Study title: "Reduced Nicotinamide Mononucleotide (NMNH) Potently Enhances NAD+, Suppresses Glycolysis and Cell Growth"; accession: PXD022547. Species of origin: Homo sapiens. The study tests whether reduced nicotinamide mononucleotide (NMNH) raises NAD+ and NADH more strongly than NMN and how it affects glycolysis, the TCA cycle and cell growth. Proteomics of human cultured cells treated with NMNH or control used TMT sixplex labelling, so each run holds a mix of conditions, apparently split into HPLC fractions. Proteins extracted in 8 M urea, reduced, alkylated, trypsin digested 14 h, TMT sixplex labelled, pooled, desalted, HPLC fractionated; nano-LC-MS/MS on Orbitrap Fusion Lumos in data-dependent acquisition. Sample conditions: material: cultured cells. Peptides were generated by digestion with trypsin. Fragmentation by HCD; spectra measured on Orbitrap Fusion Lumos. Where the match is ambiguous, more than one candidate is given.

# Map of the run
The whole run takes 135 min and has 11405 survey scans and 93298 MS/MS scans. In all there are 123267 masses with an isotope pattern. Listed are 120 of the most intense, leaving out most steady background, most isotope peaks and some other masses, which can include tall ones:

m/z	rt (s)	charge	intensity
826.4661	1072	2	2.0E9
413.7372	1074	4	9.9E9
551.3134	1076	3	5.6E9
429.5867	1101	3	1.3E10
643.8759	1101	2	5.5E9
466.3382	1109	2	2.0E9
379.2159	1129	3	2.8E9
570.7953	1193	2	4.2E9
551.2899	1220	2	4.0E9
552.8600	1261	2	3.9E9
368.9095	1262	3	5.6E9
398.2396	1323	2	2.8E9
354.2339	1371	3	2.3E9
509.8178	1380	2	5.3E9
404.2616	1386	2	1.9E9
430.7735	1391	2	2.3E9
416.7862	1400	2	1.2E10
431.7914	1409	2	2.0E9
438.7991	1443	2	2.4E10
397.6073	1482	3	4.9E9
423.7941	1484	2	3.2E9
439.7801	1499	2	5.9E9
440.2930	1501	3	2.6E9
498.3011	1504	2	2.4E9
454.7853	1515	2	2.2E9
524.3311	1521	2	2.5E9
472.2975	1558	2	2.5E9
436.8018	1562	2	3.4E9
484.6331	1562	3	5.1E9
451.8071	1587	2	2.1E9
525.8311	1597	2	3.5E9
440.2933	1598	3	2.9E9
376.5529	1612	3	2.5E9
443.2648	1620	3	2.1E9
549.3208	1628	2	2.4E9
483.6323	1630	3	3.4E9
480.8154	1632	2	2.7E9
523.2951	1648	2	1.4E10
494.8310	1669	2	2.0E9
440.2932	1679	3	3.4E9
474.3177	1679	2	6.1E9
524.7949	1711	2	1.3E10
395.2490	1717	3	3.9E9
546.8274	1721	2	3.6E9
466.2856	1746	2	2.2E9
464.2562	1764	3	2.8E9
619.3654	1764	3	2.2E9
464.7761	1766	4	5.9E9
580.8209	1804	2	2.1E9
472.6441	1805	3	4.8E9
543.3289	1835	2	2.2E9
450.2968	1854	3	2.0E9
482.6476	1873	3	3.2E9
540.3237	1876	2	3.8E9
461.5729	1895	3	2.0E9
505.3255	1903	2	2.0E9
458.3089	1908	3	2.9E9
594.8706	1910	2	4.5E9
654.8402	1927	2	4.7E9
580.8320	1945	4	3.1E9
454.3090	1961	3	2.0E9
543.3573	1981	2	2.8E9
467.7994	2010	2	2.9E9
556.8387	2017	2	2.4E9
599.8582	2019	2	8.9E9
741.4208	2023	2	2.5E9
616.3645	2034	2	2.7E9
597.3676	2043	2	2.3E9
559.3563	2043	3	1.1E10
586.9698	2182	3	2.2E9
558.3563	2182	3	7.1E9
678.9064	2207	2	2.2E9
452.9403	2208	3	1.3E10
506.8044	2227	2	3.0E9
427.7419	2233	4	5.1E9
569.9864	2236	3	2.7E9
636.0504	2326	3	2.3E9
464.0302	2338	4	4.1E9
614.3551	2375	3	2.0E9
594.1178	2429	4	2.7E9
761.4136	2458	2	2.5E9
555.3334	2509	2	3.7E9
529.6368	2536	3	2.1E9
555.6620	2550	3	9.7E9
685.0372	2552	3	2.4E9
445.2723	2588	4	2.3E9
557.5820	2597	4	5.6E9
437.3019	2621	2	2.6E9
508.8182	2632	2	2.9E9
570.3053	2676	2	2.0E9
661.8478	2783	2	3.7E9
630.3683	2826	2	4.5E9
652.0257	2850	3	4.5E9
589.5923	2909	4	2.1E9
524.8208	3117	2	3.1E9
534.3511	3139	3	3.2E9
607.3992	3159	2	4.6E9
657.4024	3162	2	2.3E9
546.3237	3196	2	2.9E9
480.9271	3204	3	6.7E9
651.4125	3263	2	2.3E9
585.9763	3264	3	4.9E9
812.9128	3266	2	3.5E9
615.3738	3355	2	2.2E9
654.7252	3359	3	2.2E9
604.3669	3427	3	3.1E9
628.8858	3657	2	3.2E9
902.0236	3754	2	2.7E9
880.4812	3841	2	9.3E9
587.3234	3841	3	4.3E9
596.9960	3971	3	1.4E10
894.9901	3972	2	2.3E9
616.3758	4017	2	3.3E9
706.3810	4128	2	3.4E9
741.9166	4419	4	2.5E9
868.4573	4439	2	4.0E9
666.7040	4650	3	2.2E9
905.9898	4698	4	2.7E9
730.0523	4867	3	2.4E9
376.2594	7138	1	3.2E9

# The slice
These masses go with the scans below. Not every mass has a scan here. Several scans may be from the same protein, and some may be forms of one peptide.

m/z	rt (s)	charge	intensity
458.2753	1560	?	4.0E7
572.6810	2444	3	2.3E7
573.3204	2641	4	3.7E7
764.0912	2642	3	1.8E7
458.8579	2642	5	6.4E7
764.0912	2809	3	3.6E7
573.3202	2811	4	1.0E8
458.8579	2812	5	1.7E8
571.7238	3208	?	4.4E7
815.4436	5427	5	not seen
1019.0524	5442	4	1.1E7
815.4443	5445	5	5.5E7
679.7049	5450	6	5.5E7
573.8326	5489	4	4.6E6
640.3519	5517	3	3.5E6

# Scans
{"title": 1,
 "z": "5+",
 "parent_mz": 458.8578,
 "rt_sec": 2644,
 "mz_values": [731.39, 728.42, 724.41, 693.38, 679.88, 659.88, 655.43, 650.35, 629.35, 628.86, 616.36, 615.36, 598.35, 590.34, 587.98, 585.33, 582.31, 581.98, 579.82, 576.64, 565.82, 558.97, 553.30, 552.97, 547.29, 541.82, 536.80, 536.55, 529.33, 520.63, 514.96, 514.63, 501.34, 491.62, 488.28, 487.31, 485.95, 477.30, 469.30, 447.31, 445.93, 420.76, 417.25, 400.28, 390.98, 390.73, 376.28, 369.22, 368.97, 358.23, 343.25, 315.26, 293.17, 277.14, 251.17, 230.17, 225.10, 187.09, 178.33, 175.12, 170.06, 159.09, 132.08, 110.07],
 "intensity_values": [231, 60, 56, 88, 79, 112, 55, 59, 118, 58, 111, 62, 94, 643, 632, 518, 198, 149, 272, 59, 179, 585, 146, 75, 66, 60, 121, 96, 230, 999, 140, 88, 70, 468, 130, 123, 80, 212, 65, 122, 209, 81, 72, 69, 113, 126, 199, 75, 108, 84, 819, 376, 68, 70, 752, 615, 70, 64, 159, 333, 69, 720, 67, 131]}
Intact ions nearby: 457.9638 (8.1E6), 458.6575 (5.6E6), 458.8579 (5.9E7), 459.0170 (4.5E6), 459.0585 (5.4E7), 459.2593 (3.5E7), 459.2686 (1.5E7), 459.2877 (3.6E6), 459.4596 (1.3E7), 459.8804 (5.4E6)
Fragment annotation: 175.12 y1 +R, 417.25 y3 +LE, 488.28 y4 +A, 585.33 y5 +P, 293.17 y5++, 420.76 y7++ +VR, 477.30 y8++ +L, 541.82 y9++ +E, 590.34 y10++ +P, 445.93 y11+++ +R, 491.62 y12+++ +H, 520.63 y13+++ +S, 558.97 y14+++ +N[Deamidated], 587.98 y15+++ +S, 343.25 b1 +[TMT6plex]-L, 529.33 b2 +W, 616.36 b3 +S, 731.39 b4 +N[Deamidated], 724.41 y6-NH3, 659.88 y11-NH3++, 728.42 y12-NH3++, 598.35 b3-H2O, 547.29 b7-H2O++, 315.26 a1, 501.34 a2, 225.10 int SH, 110.07 imm(H), 159.09 imm(W), 230.17 whole tag
Leading candidate: [TMT6plex]-LWSN[Deamidated]SHRPELVRPALER - very strong, 98%

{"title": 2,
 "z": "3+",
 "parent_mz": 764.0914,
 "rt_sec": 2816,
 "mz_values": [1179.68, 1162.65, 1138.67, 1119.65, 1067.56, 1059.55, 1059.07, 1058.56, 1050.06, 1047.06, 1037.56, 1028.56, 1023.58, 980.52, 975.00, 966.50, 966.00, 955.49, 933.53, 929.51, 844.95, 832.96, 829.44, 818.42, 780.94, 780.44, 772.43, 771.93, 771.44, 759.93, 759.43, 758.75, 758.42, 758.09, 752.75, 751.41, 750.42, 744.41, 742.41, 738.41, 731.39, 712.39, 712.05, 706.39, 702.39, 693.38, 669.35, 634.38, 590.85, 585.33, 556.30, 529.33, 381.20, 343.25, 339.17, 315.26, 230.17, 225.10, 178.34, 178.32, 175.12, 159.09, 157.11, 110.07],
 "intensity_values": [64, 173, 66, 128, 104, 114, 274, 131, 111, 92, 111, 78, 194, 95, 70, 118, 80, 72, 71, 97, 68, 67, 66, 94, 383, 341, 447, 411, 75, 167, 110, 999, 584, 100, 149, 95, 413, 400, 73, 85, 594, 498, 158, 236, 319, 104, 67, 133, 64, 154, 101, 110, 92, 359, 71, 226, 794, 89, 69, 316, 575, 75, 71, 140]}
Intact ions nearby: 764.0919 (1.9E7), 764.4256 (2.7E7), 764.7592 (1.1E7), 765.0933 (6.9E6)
The same neutral mass as scan 1, at another charge, but 3 min later. Shared peaks include that scan's b1, b2, b4, y1 and y5.
Fragment annotation: 175.12 y1 +R, 585.33 y5, 1179.68 y10, 780.44 y13++ +SHR, 343.25 b1 +[TMT6plex]-L, 529.33 b2 +W, 731.39 b4 +SN[Deamidated], 818.42 b5 +S, 955.49 b6 +H, 556.30 b7++ +R, 669.35 b9++ +PE, 1058.56 b16++, 157.11 y1-H2O, 1162.65 y10-NH3, 771.44 y13-H2O++, 771.93 y13-NH3++, 829.44 y14-NH3++, 966.00 y16-NH3++, 844.95 b12-NH3++, 1050.06 b16-NH3++, 315.26 a1, 758.09 precursor-H2O+++, 758.42 precursor-NH3+++, 381.20 int SHR, 110.07 imm(H), 159.09 imm(W), 230.17 whole tag, 758.75 precursor-NH3+++ isotope, 772.43 y13-NH3++ isotope, 780.94 y13++ isotope, 966.50 y16-NH3++ isotope, 1059.07 b16++ isotope
Leading candidate: [TMT6plex]-LWSN[Deamidated]SHRPELVRPALER - very strong, 99%

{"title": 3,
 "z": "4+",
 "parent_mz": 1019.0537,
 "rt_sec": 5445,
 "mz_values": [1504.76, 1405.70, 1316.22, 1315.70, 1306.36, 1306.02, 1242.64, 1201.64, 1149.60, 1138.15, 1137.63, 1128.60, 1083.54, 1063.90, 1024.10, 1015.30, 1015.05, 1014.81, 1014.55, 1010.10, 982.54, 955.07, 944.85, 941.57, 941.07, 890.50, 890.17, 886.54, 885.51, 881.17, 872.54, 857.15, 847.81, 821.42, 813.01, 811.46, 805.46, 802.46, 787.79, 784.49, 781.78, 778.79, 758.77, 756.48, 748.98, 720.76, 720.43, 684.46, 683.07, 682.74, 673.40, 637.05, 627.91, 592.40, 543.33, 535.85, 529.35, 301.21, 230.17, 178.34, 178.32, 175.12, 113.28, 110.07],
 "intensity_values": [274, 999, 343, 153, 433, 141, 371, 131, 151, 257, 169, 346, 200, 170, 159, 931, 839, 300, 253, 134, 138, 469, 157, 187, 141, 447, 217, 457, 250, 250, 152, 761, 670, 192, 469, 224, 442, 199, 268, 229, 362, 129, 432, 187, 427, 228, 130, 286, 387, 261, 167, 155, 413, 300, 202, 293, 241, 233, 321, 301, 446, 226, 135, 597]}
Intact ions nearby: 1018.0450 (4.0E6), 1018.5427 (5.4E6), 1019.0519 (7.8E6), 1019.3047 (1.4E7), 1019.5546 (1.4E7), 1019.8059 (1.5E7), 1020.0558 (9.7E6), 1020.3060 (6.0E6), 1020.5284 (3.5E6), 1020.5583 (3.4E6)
Fragment annotation: 175.12 y1 +R, 529.35 y5, 756.48 y7 +QV, 885.51 y8 +E, 1014.55 y9 +E, 1128.60 y10 +N, 1242.64 y11 +N, 1405.70 y12 +Y, 1504.76 y13 +V, 821.42 y14++ +H, 301.21 b1 +[TMT6plex]-A, 543.33 b3 +LE, 535.85 b6++ +AVK[TMT6plex], 592.40 b7++ +L, 627.91 b8++ +A, 684.46 b9++ +I, 748.98 b10++ +E, 784.49 b11++ +A, 813.01 b12++ +G, 886.54 b13++ +F, 955.07 b14++ +H, 637.05 b14+++, 682.74 b15+++ +H, 720.43 b16+++ +I, 758.77 b17+++ +D, 787.79 b18+++ +S, 811.46 b19+++ +A, 857.15 b20+++ +H, 890.17 b21+++ +V, 982.54 b23+++ +YN, 1014.81 precursor-NH3++++, 110.07 imm(H), 230.17 whole tag, 683.07 b15+++ isotope, 720.76 b16+++ isotope, 890.50 b21+++ isotope
Leading candidate: [TMT6plex]-ALEAVK[TMT6plex]LAIEAGFHHIDSAHVYNNEEQVGLAIR - very strong, 99%

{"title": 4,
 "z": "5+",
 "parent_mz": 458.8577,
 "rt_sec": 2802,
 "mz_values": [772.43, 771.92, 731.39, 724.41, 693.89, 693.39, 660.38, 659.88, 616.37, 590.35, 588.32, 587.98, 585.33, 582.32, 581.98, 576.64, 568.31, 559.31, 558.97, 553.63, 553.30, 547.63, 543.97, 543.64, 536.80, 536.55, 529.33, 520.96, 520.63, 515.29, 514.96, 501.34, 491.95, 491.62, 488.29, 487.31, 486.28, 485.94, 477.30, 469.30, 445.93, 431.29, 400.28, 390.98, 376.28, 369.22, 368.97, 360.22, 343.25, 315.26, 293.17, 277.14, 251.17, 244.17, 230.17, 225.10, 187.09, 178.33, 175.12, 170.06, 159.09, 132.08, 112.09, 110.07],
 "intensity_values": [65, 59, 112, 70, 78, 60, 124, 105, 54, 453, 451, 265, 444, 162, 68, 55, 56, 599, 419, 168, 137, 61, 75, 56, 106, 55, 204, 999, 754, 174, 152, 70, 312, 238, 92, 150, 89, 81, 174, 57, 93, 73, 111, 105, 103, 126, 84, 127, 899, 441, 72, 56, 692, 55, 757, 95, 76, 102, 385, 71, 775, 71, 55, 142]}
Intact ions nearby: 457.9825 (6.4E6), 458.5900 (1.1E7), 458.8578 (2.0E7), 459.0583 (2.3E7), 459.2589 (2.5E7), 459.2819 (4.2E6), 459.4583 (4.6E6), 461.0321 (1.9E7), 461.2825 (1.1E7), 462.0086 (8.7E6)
The same neutral mass as scan 2, in a different charge state and at about the same time. The peaks in common include that scan's b1, b2, b4, y1 and y5.
Fragment annotation: 175.12 y1 +R, 488.29 y4 +ALE, 585.33 y5 +P, 293.17 y5++, 477.30 y8++ +LVR, 590.35 y10++ +PE, 445.93 y11+++ +R, 491.62 y12+++ +H, 520.63 y13+++ +S, 558.97 y14+++ +N[Deamidated], 587.98 y15+++ +S, 343.25 b1 +[TMT6plex]-L, 529.33 b2 +W, 616.37 b3 +S, 731.39 b4 +N[Deamidated], 568.31 y5-NH3, 724.41 y6-NH3, 659.88 y11-NH3++, 771.92 y13-NH3++, 315.26 a1, 501.34 a2, 225.10 int SH, 110.07 imm(H), 112.09 imm(R-NH3), 159.09 imm(W), 230.17 whole tag, 491.95 y12+++ isotope, 520.96 y13+++ isotope, 559.31 y14+++ isotope, 588.32 y15+++ isotope, 660.38 y11-NH3++ isotope, 772.43 y13-NH3++ isotope
Leading candidate: [TMT6plex]-LWSN[Deamidated]SHRPELVRPALER - strong, 90%

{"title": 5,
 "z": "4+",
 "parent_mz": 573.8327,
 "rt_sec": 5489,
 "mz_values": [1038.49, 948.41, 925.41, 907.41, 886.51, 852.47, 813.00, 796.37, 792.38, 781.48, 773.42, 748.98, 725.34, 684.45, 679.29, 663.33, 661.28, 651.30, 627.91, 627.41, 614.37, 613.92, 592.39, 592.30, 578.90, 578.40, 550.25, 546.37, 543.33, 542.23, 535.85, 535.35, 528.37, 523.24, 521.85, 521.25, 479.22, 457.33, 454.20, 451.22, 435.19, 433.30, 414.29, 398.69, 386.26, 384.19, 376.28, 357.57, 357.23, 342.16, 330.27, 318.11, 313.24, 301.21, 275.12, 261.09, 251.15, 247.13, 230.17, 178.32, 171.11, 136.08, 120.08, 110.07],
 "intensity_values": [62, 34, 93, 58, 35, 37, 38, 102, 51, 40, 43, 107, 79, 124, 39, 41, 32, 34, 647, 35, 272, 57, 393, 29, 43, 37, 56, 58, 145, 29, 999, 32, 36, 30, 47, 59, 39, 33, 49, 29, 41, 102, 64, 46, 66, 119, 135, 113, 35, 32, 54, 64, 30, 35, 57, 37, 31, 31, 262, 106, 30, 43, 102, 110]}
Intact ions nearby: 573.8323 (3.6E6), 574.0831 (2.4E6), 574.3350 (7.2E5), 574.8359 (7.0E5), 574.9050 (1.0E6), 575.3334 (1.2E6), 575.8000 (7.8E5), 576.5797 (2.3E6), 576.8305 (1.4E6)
Compared with scan 3, this peptide measures about 1780.88 Da lighter. Shared peaks include scan 3's b1, b3, b6++, b7++, b8++, b9++, b10++ and b12++.
Fragment annotation: 247.13 y2 +ID, 384.19 y3 +H, 521.25 y4 +H, 725.34 y6 +GF, 796.37 y7 +A, 398.69 y7++, 925.41 y8 +E, 1038.49 y9 +I, 301.21 b1 +[TMT6plex]-A, 414.29 b2 +L, 543.33 b3 +E, 614.37 b4 +A, 535.85 b6++ +VK[TMT6plex], 592.39 b7++ +L, 627.91 b8++ +A, 684.45 b9++ +I, 748.98 b10++ +E, 813.00 b12++ +AG, 907.41 y8-H2O, 454.20 y8-H2O++, 171.11 int AV, 251.15 int HI, 275.12 int HH, 342.16 int GFH, 457.33 int VK[TMT6plex], 479.22 int GFHH, 528.37 int AVK[TMT6plex], 110.07 imm(H), 120.08 imm(F), 230.17 whole tag
Leading candidate: [TMT6plex]-ALEAVK[TMT6plex]LAIEAGFHHID - very strong, 99%

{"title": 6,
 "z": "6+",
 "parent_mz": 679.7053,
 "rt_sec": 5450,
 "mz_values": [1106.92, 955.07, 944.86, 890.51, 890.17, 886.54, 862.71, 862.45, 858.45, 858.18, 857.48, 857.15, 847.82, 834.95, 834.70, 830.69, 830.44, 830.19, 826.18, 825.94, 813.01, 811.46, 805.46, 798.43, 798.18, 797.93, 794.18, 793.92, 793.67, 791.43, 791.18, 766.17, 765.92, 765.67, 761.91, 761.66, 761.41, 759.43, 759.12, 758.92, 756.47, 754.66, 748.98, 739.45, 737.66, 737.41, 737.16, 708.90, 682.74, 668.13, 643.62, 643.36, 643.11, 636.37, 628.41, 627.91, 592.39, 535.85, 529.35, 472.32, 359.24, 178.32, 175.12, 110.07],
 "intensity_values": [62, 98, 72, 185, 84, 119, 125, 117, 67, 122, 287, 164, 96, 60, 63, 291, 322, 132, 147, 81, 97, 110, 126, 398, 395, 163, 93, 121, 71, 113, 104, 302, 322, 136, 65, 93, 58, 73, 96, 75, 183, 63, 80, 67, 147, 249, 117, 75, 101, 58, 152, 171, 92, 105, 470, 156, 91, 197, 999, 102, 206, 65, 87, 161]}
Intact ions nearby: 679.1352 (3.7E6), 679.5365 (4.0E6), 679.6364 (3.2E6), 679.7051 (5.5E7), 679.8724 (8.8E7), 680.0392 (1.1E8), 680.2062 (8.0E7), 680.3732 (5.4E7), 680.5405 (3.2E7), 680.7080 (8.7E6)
The same neutral mass as scan 3, at another charge and at about the same time. Recurring here: that scan's b14++, b15+++, b19+++, b20+++, b21+++, y1, y5 and y7.
Fragment annotation: 175.12 y1 +R, 359.24 y3 +AI, 472.32 y4 +L, 529.35 y5 +G, 628.41 y6 +V, 756.47 y7 +Q, 535.85 b6++, 592.39 b7++ +L, 627.91 b8++ +A, 748.98 b10++ +IE, 813.01 b12++ +AG, 886.54 b13++ +F, 955.07 b14++ +H, 682.74 b15+++ +H, 811.46 b19+++, 857.15 b20+++ +H, 890.17 b21+++ +V, 739.45 y7-NH3, 110.07 imm(H), 857.48 b20+++ isotope, 890.51 b21+++ isotope
Leading candidate: [TMT6plex]-ALEAVK[TMT6plex]LAIEAGFHHIDSAHVYNNEEQVGLAIR - very strong, 99%

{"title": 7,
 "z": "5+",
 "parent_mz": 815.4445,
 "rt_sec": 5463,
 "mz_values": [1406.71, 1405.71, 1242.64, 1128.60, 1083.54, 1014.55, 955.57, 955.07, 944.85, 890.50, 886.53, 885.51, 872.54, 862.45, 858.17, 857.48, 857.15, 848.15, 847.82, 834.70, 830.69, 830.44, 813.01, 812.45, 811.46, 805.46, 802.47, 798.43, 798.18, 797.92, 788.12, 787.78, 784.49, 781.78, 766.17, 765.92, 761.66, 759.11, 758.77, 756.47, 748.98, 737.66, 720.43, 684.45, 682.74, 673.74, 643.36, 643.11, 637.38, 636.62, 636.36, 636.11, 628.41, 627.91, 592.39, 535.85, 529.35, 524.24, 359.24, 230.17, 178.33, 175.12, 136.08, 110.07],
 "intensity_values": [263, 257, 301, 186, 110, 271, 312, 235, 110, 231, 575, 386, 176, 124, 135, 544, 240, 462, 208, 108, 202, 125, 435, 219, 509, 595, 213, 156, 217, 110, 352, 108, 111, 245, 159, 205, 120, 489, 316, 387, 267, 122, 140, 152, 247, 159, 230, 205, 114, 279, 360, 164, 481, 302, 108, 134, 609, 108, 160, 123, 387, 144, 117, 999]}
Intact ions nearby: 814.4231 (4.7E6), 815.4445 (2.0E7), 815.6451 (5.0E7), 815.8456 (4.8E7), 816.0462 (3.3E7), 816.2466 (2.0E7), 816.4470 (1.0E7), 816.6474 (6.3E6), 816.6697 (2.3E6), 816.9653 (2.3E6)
The same neutral mass as scan 3, at another charge and at about the same time. Recurring here: that scan's y1, y5, y7, y8, y9, y10, y11 and y12.
Fragment annotation: 175.12 y1 +R, 359.24 y3 +AI, 529.35 y5 +GL, 628.41 y6 +V, 756.47 y7 +Q, 885.51 y8 +E, 1014.55 y9 +E, 1128.60 y10 +N, 1242.64 y11 +N, 1405.71 y12 +Y, 535.85 b6++, 592.39 b7++ +L, 627.91 b8++ +A, 684.45 b9++ +I, 748.98 b10++ +E, 784.49 b11++ +A, 813.01 b12++ +G, 886.53 b13++ +F, 955.07 b14++ +H, 682.74 b15+++ +H, 720.43 b16+++ +I, 758.77 b17+++ +D, 787.78 b18+++ +S, 811.46 b19+++ +A, 857.15 b20+++ +H, 110.07 imm(H), 136.08 imm(Y), 230.17 whole tag, 759.11 b17+++ isotope, 857.48 b20+++ isotope, 955.57 b14++ isotope, 1406.71 y12 isotope
Leading candidate: [TMT6plex]-ALEAVK[TMT6plex]LAIEAGFHHIDSAHVYNNEEQVGLAIR - very strong, 99%

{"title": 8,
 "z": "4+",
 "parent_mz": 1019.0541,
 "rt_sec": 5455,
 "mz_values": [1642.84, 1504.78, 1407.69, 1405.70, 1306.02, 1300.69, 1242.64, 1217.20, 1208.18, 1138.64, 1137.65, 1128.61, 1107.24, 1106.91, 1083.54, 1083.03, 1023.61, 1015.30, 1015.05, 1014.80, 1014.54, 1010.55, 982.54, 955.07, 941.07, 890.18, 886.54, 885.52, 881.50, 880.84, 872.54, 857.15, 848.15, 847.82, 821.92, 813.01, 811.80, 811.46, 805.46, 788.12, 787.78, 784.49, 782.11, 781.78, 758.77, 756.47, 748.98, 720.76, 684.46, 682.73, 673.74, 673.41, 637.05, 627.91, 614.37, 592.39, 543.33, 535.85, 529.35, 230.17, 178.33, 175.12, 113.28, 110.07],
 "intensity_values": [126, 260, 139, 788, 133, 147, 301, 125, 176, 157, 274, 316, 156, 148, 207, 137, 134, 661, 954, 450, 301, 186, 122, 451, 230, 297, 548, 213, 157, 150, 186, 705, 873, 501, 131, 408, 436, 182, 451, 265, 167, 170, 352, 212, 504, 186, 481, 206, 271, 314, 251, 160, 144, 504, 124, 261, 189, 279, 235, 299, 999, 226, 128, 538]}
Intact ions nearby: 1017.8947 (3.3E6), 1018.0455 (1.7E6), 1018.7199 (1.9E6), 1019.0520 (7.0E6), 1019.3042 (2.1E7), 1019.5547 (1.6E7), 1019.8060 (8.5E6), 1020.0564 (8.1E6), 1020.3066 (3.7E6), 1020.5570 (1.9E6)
The same neutral mass as scan 6, at another charge and at about the same time. Recurring here: scan 6's b14++, b15+++, b19+++, b20+++, b21+++, y1, y5 and y7.
Fragment annotation: 175.12 y1 +R, 529.35 y5, 756.47 y7 +QV, 885.52 y8 +E, 1128.61 y10 +NE, 1242.64 y11 +N, 1405.70 y12 +Y, 1504.78 y13 +V, 1083.03 y19++, 543.33 b3 +[TMT6plex]-ALE, 614.37 b4 +A, 535.85 b6++ +VK[TMT6plex], 592.39 b7++ +L, 627.91 b8++ +A, 684.46 b9++ +I, 748.98 b10++ +E, 784.49 b11++ +A, 813.01 b12++ +G, 886.54 b13++ +F, 955.07 b14++ +H, 637.05 b14+++, 1023.61 b15++ +H, 682.73 b15+++, 1137.65 b17++ +ID, 758.77 b17+++, 787.78 b18+++ +S, 811.46 b19+++ +A, 857.15 b20+++ +H, 890.18 b21+++ +V, 982.54 b23+++ +YN, 1208.18 b19-NH3++, 1014.80 precursor-NH3++++, 110.07 imm(H), 230.17 whole tag, 788.12 b18+++ isotope, 811.80 b19+++ isotope, 1015.05 precursor-NH3++++ isotope, 1015.30 precursor-NH3++++ 2nd isotope, 1083.54 y19++ isotope
Leading candidate: [TMT6plex]-ALEAVK[TMT6plex]LAIEAGFHHIDSAHVYNNEEQVGLAIR - very strong, 99%

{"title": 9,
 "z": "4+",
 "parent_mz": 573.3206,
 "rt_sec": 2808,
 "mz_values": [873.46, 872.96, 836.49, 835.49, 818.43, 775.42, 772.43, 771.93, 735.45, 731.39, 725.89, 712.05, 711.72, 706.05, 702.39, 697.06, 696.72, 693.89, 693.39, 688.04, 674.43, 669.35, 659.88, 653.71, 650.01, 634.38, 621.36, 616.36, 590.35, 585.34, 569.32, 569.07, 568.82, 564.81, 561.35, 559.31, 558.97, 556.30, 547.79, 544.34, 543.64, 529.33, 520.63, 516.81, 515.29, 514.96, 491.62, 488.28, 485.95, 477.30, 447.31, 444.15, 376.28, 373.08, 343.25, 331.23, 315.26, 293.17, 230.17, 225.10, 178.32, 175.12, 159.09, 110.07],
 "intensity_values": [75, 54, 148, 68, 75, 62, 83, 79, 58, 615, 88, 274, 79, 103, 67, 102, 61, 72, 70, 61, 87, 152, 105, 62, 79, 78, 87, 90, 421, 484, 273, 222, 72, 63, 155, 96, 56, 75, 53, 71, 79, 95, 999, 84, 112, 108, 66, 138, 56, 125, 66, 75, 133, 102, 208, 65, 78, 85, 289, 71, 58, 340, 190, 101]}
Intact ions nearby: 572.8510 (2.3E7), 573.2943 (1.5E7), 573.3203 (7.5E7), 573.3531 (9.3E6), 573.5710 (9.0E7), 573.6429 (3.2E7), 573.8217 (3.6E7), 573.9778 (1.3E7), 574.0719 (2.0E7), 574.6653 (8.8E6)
The same neutral mass as scan 1, at another charge, but 3 min later. Recurring here: that scan's y4, y5, y5++, y8++, y10++, y12+++, y13+++ and y14+++.
Fragment annotation: 175.12 y1 +R, 488.28 y4 +ALE, 585.34 y5 +P, 293.17 y5++, 477.30 y8++ +LVR, 590.35 y10++ +PE, 491.62 y12+++ +HR, 520.63 y13+++ +S, 558.97 y14+++ +N[Deamidated], 650.01 y16+++ +WS, 343.25 b1 +[TMT6plex]-L, 529.33 b2 +W, 616.36 b3 +S, 731.39 b4 +N[Deamidated], 818.43 b5 +S, 556.30 b7++ +HR, 669.35 b9++ +PE, 725.89 b10++ +L, 775.42 b11++ +V, 569.32 b12+++ +R, 706.05 b16+++, 659.88 y11-NH3++, 771.93 y13-NH3++, 872.96 y15-NH3++, 547.79 b7-NH3++, 315.26 a1, 568.82 precursor-H2O++++, 569.07 precursor-NH3++++, 225.10 int SH, 110.07 imm(H), 159.09 imm(W), 230.17 whole tag, 559.31 y14+++ isotope, 772.43 y13-NH3++ isotope, 873.46 y15-NH3++ isotope
Leading candidate: [TMT6plex]-LWSN[Deamidated]SHRPELVRPALER - very strong, 98%

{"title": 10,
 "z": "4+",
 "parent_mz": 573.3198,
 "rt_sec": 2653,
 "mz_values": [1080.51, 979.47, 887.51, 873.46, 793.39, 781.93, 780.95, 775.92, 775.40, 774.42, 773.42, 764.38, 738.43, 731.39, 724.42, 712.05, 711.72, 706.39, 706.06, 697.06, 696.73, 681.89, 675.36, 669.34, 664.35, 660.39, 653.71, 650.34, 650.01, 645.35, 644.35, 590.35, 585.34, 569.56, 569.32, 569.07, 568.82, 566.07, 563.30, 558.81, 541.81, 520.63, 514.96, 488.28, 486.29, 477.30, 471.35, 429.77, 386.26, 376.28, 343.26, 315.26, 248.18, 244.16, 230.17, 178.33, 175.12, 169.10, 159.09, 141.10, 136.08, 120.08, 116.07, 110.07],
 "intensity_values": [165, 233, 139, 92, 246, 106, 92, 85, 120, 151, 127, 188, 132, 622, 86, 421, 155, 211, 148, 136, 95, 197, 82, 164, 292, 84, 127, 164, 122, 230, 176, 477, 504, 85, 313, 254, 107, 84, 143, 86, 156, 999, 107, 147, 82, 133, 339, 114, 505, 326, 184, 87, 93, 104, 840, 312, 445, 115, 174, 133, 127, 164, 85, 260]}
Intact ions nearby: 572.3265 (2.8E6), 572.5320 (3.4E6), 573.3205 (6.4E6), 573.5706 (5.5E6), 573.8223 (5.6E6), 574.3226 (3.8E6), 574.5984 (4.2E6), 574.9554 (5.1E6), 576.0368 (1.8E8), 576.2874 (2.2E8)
Same neutral mass as scan 4, at another charge, but 2 min earlier. Shared peaks include that scan's b1, b4, y1, y4, y5, y8++, y10++ and y13+++.
Fragment annotation: 175.12 y1 +R, 488.28 y4 +ALE, 585.34 y5 +P, 477.30 y8++ +LVR, 590.35 y10++ +PE, 520.63 y13+++ +SHR, 650.01 y16+++ +WSN[Deamidated], 343.26 b1 +[TMT6plex]-L, 731.39 b4 +WSN[Deamidated], 669.34 b9++, 569.32 b12+++ +LVR, 706.06 b16+++, 315.26 a1, 568.82 precursor-H2O++++, 569.07 precursor-NH3++++, 110.07 imm(H), 159.09 imm(W), 230.17 whole tag, 650.34 y16+++ isotope, 706.39 b16+++ isotope
Leading candidate: [TMT6plex]-LWSN[Deamidated]SHRPELVRPALER - moderate, 70%

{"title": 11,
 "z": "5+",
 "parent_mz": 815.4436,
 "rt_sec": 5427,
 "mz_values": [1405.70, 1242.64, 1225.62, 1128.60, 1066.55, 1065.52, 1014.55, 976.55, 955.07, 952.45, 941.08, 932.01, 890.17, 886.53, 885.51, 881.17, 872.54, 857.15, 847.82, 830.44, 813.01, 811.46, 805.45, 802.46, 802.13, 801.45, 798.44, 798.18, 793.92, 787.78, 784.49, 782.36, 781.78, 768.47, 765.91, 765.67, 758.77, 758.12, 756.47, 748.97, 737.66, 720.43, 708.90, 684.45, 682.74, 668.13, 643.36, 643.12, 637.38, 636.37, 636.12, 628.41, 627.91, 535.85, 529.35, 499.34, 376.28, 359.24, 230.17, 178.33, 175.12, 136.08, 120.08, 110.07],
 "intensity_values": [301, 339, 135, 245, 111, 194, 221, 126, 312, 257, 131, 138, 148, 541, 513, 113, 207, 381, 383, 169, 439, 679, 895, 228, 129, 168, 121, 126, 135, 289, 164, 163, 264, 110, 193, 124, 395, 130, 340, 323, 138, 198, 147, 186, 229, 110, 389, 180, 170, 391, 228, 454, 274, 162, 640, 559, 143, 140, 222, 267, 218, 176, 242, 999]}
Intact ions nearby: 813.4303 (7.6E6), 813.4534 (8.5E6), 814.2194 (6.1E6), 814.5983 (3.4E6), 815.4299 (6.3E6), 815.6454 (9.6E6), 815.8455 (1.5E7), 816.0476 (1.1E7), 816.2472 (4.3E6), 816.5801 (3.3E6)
Same neutral mass as scan 3, at another charge and at about the same time. Shared peaks include that scan's b21+++, y1, y5, y7, y8, y10, y11 and y12.
Fragment annotation: 175.12 y1 +R, 359.24 y3 +AI, 529.35 y5 +GL, 628.41 y6 +V, 756.47 y7 +Q, 885.51 y8 +E, 1128.60 y10 +NE, 1242.64 y11 +N, 1405.70 y12 +Y, 535.85 b6++, 627.91 b8++ +LA, 684.45 b9++ +I, 748.97 b10++ +E, 784.49 b11++ +A, 813.01 b12++ +G, 886.53 b13++ +F, 955.07 b14++ +H, 682.74 b15+++ +H, 720.43 b16+++ +I, 758.77 b17+++ +D, 787.78 b18+++ +S, 811.46 b19+++ +A, 857.15 b20+++ +H, 890.17 b21+++ +V, 1225.62 y11-NH3, 110.07 imm(H), 120.08 imm(F), 136.08 imm(Y), 230.17 whole tag
Leading candidate: [TMT6plex]-ALEAVK[TMT6plex]LAIEAGFHHIDSAHVYNNEEQVGLAIR - very strong, 99%

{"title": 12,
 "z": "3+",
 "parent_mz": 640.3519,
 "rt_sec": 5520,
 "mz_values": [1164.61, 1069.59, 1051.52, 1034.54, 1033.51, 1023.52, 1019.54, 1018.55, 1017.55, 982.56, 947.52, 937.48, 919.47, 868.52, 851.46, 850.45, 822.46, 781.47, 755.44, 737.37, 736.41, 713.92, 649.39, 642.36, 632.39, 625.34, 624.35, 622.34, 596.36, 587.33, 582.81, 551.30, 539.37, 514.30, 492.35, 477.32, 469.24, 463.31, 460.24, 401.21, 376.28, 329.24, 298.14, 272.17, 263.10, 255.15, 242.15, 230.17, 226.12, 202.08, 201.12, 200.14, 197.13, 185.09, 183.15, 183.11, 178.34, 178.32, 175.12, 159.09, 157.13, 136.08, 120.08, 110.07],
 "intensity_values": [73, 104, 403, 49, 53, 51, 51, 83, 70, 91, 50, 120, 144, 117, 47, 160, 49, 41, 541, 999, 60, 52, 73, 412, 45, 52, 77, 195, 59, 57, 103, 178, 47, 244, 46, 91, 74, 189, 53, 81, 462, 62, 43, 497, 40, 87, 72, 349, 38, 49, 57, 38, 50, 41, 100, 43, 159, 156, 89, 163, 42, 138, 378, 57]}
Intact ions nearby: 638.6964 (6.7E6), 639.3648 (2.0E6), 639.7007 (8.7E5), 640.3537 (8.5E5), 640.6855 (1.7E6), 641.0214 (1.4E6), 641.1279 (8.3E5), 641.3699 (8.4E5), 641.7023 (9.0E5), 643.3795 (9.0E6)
Fragment annotation: 175.12 y1 +R, 272.17 y2 +P, 401.21 y3 +E, 514.30 y4 +I, 642.36 y5 +Q, 755.44 y6 +L, 868.52 y7 +L, 982.56 y8 +N, 1069.59 y9 +S, 551.30 b3 +[TMT6plex]-SSF, 622.34 b4 +A, 737.37 b5 +D, 850.45 b6 +I, 937.48 b7 +S, 1051.52 b8 +N, 1164.61 b9 +L, 255.15 y2-NH3, 624.35 y5-H2O, 919.47 b7-H2O, 1033.51 b8-H2O, 1023.52 a8, 183.11 int IS-H2O, 201.12 int IS, 202.08 int SN, 242.15 int LQ, 120.08 imm(F), 230.17 whole tag
Leading candidate: [TMT6plex]-SSFADISNLLQIEPR - very strong, 99%

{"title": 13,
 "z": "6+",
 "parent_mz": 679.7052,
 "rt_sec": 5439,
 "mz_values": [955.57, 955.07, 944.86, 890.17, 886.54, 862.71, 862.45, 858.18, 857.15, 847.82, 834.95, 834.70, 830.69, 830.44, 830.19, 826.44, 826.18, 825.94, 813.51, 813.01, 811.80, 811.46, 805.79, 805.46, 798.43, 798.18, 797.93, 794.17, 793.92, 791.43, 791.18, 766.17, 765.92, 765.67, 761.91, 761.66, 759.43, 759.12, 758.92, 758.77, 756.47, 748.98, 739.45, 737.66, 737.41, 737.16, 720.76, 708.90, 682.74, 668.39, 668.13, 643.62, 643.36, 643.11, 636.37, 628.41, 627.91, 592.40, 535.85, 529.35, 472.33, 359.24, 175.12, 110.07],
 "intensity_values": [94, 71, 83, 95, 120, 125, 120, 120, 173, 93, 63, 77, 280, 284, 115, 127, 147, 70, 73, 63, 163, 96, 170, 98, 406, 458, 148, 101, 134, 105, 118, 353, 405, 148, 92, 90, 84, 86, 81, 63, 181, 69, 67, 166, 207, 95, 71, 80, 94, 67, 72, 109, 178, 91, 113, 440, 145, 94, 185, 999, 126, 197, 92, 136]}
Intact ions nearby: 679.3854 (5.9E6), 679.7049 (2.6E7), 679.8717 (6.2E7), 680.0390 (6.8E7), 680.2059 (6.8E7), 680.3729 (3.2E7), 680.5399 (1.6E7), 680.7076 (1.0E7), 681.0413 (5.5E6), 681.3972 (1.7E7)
The same neutral mass as scan 8, in a different charge state and at about the same time. Shared peaks include scan 8's b15+++, b17+++, b19+++, b20+++, b21+++, y1, y5 and y7.
Fragment annotation: 175.12 y1 +R, 359.24 y3 +AI, 472.33 y4 +L, 529.35 y5 +G, 628.41 y6 +V, 756.47 y7 +Q, 535.85 b6++, 592.40 b7++ +L, 627.91 b8++ +A, 748.98 b10++ +IE, 813.01 b12++ +AG, 886.54 b13++ +F, 955.07 b14++ +H, 682.74 b15+++ +H, 758.77 b17+++ +ID, 811.46 b19+++ +SA, 857.15 b20+++ +H, 890.17 b21+++ +V, 739.45 y7-NH3, 110.07 imm(H), 811.80 b19+++ isotope, 813.51 b12++ isotope, 955.57 b14++ isotope
Leading candidate: [TMT6plex]-ALEAVK[TMT6plex]LAIEAGFHHIDSAHVYNNEEQVGLAIR - very strong, 99%

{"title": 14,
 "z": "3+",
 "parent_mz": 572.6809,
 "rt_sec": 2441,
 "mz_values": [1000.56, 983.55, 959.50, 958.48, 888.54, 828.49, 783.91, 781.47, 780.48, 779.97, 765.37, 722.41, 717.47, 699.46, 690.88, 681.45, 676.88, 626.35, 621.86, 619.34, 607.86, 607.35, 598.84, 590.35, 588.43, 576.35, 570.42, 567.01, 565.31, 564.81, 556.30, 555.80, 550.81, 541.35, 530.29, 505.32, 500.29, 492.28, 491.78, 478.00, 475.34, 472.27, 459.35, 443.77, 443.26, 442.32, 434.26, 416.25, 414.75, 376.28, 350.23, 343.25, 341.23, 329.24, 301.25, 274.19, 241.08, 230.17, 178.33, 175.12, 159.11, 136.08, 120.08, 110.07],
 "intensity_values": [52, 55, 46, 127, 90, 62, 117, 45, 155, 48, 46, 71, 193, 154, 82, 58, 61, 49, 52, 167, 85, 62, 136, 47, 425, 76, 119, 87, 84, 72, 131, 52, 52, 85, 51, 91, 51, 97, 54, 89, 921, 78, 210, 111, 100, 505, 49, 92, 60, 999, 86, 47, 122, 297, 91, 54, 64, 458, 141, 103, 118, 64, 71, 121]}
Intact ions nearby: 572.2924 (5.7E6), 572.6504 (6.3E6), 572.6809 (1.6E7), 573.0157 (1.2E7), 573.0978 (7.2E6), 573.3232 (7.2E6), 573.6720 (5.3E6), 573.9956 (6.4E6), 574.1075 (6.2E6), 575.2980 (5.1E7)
Fragment annotation: 376.28 y1 +K[TMT6plex], 475.34 y2 +V, 588.43 y3 +L, 717.47 y4 +E, 888.54 y6 +GN, 570.42 b3 +VLK[TMT6plex], 699.46 b4 +E, 350.23 b4++, 414.75 b5++ +E, 443.26 b6++ +G, 500.29 b7++ +N, 564.81 b8++ +E, 681.45 b4-H2O, 341.23 b4-H2O++, 434.26 b6-H2O++, 491.78 b7-NH3++, 555.80 b8-H2O++, 567.01 precursor-NH3+++, 230.17 whole tag, 443.77 b6++ isotope, 565.31 b8++ isotope
Leading candidate: VLK[TMT6plex]EEGNELVK[TMT6plex] - very strong, 99%

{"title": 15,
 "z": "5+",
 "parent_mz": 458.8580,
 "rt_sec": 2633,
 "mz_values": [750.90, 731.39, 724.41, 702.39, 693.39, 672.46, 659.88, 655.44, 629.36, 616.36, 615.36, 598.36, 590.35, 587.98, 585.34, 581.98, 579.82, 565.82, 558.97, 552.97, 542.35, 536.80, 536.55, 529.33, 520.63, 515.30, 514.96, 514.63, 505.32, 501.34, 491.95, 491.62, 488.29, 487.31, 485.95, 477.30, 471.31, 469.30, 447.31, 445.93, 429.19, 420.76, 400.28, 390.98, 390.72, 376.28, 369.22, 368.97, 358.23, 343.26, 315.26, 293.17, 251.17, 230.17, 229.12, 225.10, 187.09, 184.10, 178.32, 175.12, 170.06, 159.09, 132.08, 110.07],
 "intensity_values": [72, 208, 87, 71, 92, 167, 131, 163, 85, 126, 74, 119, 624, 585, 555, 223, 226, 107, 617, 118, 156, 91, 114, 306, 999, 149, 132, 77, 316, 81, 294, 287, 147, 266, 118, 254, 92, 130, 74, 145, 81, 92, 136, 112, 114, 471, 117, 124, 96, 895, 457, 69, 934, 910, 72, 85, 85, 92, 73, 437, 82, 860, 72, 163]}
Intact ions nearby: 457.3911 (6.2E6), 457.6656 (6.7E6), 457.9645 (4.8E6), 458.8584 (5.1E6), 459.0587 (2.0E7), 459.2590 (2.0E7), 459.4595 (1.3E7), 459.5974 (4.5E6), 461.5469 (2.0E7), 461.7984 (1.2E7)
Same neutral mass as scan 9, at another charge, but 3 min earlier. Recurring here: that scan's y4, y5, y5++, y8++, y10++, y12+++, y13+++ and y14+++.
Fragment annotation: 175.12 y1 +R, 488.29 y4 +ALE, 585.34 y5 +P, 293.17 y5++, 420.76 y7++ +VR, 477.30 y8++ +L, 590.35 y10++ +PE, 445.93 y11+++ +R, 491.62 y12+++ +H, 520.63 y13+++ +S, 558.97 y14+++ +N[Deamidated], 587.98 y15+++ +S, 343.26 b1 +[TMT6plex]-L, 529.33 b2 +W, 616.36 b3 +S, 731.39 b4 +N[Deamidated], 724.41 y6-NH3, 659.88 y11-NH3++, 598.36 b3-H2O, 315.26 a1, 501.34 a2, 225.10 int SH, 110.07 imm(H), 159.09 imm(W), 230.17 whole tag, 491.95 y12+++ isotope
Leading candidate: [TMT6plex]-LWSN[Deamidated]SHRPELVRPALER - very strong, 98%

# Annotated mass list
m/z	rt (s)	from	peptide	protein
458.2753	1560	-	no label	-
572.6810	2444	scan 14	VLK[TMT6plex]EEGNELVK[TMT6plex]	TOMM34
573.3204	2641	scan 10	[TMT6plex]-LWSN[Deamidated]SHRPELVRPALER (uncertain)	AKR1C2, if the peptide is right
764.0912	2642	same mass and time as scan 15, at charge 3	[TMT6plex]-LWSN[Deamidated]SHRPELVRPALER	AKR1C2
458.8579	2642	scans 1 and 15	[TMT6plex]-LWSN[Deamidated]SHRPELVRPALER	AKR1C2
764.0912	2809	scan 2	[TMT6plex]-LWSN[Deamidated]SHRPELVRPALER	AKR1C2
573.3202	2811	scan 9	[TMT6plex]-LWSN[Deamidated]SHRPELVRPALER	AKR1C2
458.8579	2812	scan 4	[TMT6plex]-LWSN[Deamidated]SHRPELVRPALER	AKR1C2
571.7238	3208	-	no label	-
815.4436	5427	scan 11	[TMT6plex]-ALEAVK[TMT6plex]LAIEAGFHHIDSAHVYNNEEQVGLAIR	AKR1C2
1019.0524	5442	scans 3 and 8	[TMT6plex]-ALEAVK[TMT6plex]LAIEAGFHHIDSAHVYNNEEQVGLAIR	AKR1C2
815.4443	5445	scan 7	[TMT6plex]-ALEAVK[TMT6plex]LAIEAGFHHIDSAHVYNNEEQVGLAIR	AKR1C2
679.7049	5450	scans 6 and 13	[TMT6plex]-ALEAVK[TMT6plex]LAIEAGFHHIDSAHVYNNEEQVGLAIR	AKR1C2
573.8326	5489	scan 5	[TMT6plex]-ALEAVK[TMT6plex]LAIEAGFHHID	AKR1C2
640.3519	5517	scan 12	[TMT6plex]-SSFADISNLLQIEPR	TOMM34

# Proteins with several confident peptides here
- Scans 1, 2, 3, 4, 5, 6, 7, 8, 9, 11, 13 and 15: 3 peptides of Aldo-keto reductase family 1 member C2 (AKR1C2, P52895). These scans cover residues 34-66 and 85-101 of its 323 residues. Scan 10 may belong here too.
- Scans 12 and 14: 2 peptides of Mitochondrial import receptor subunit TOM34 (TOMM34, Q15785). These scans cover residues 195-205 and 279-293 of its 309 residues.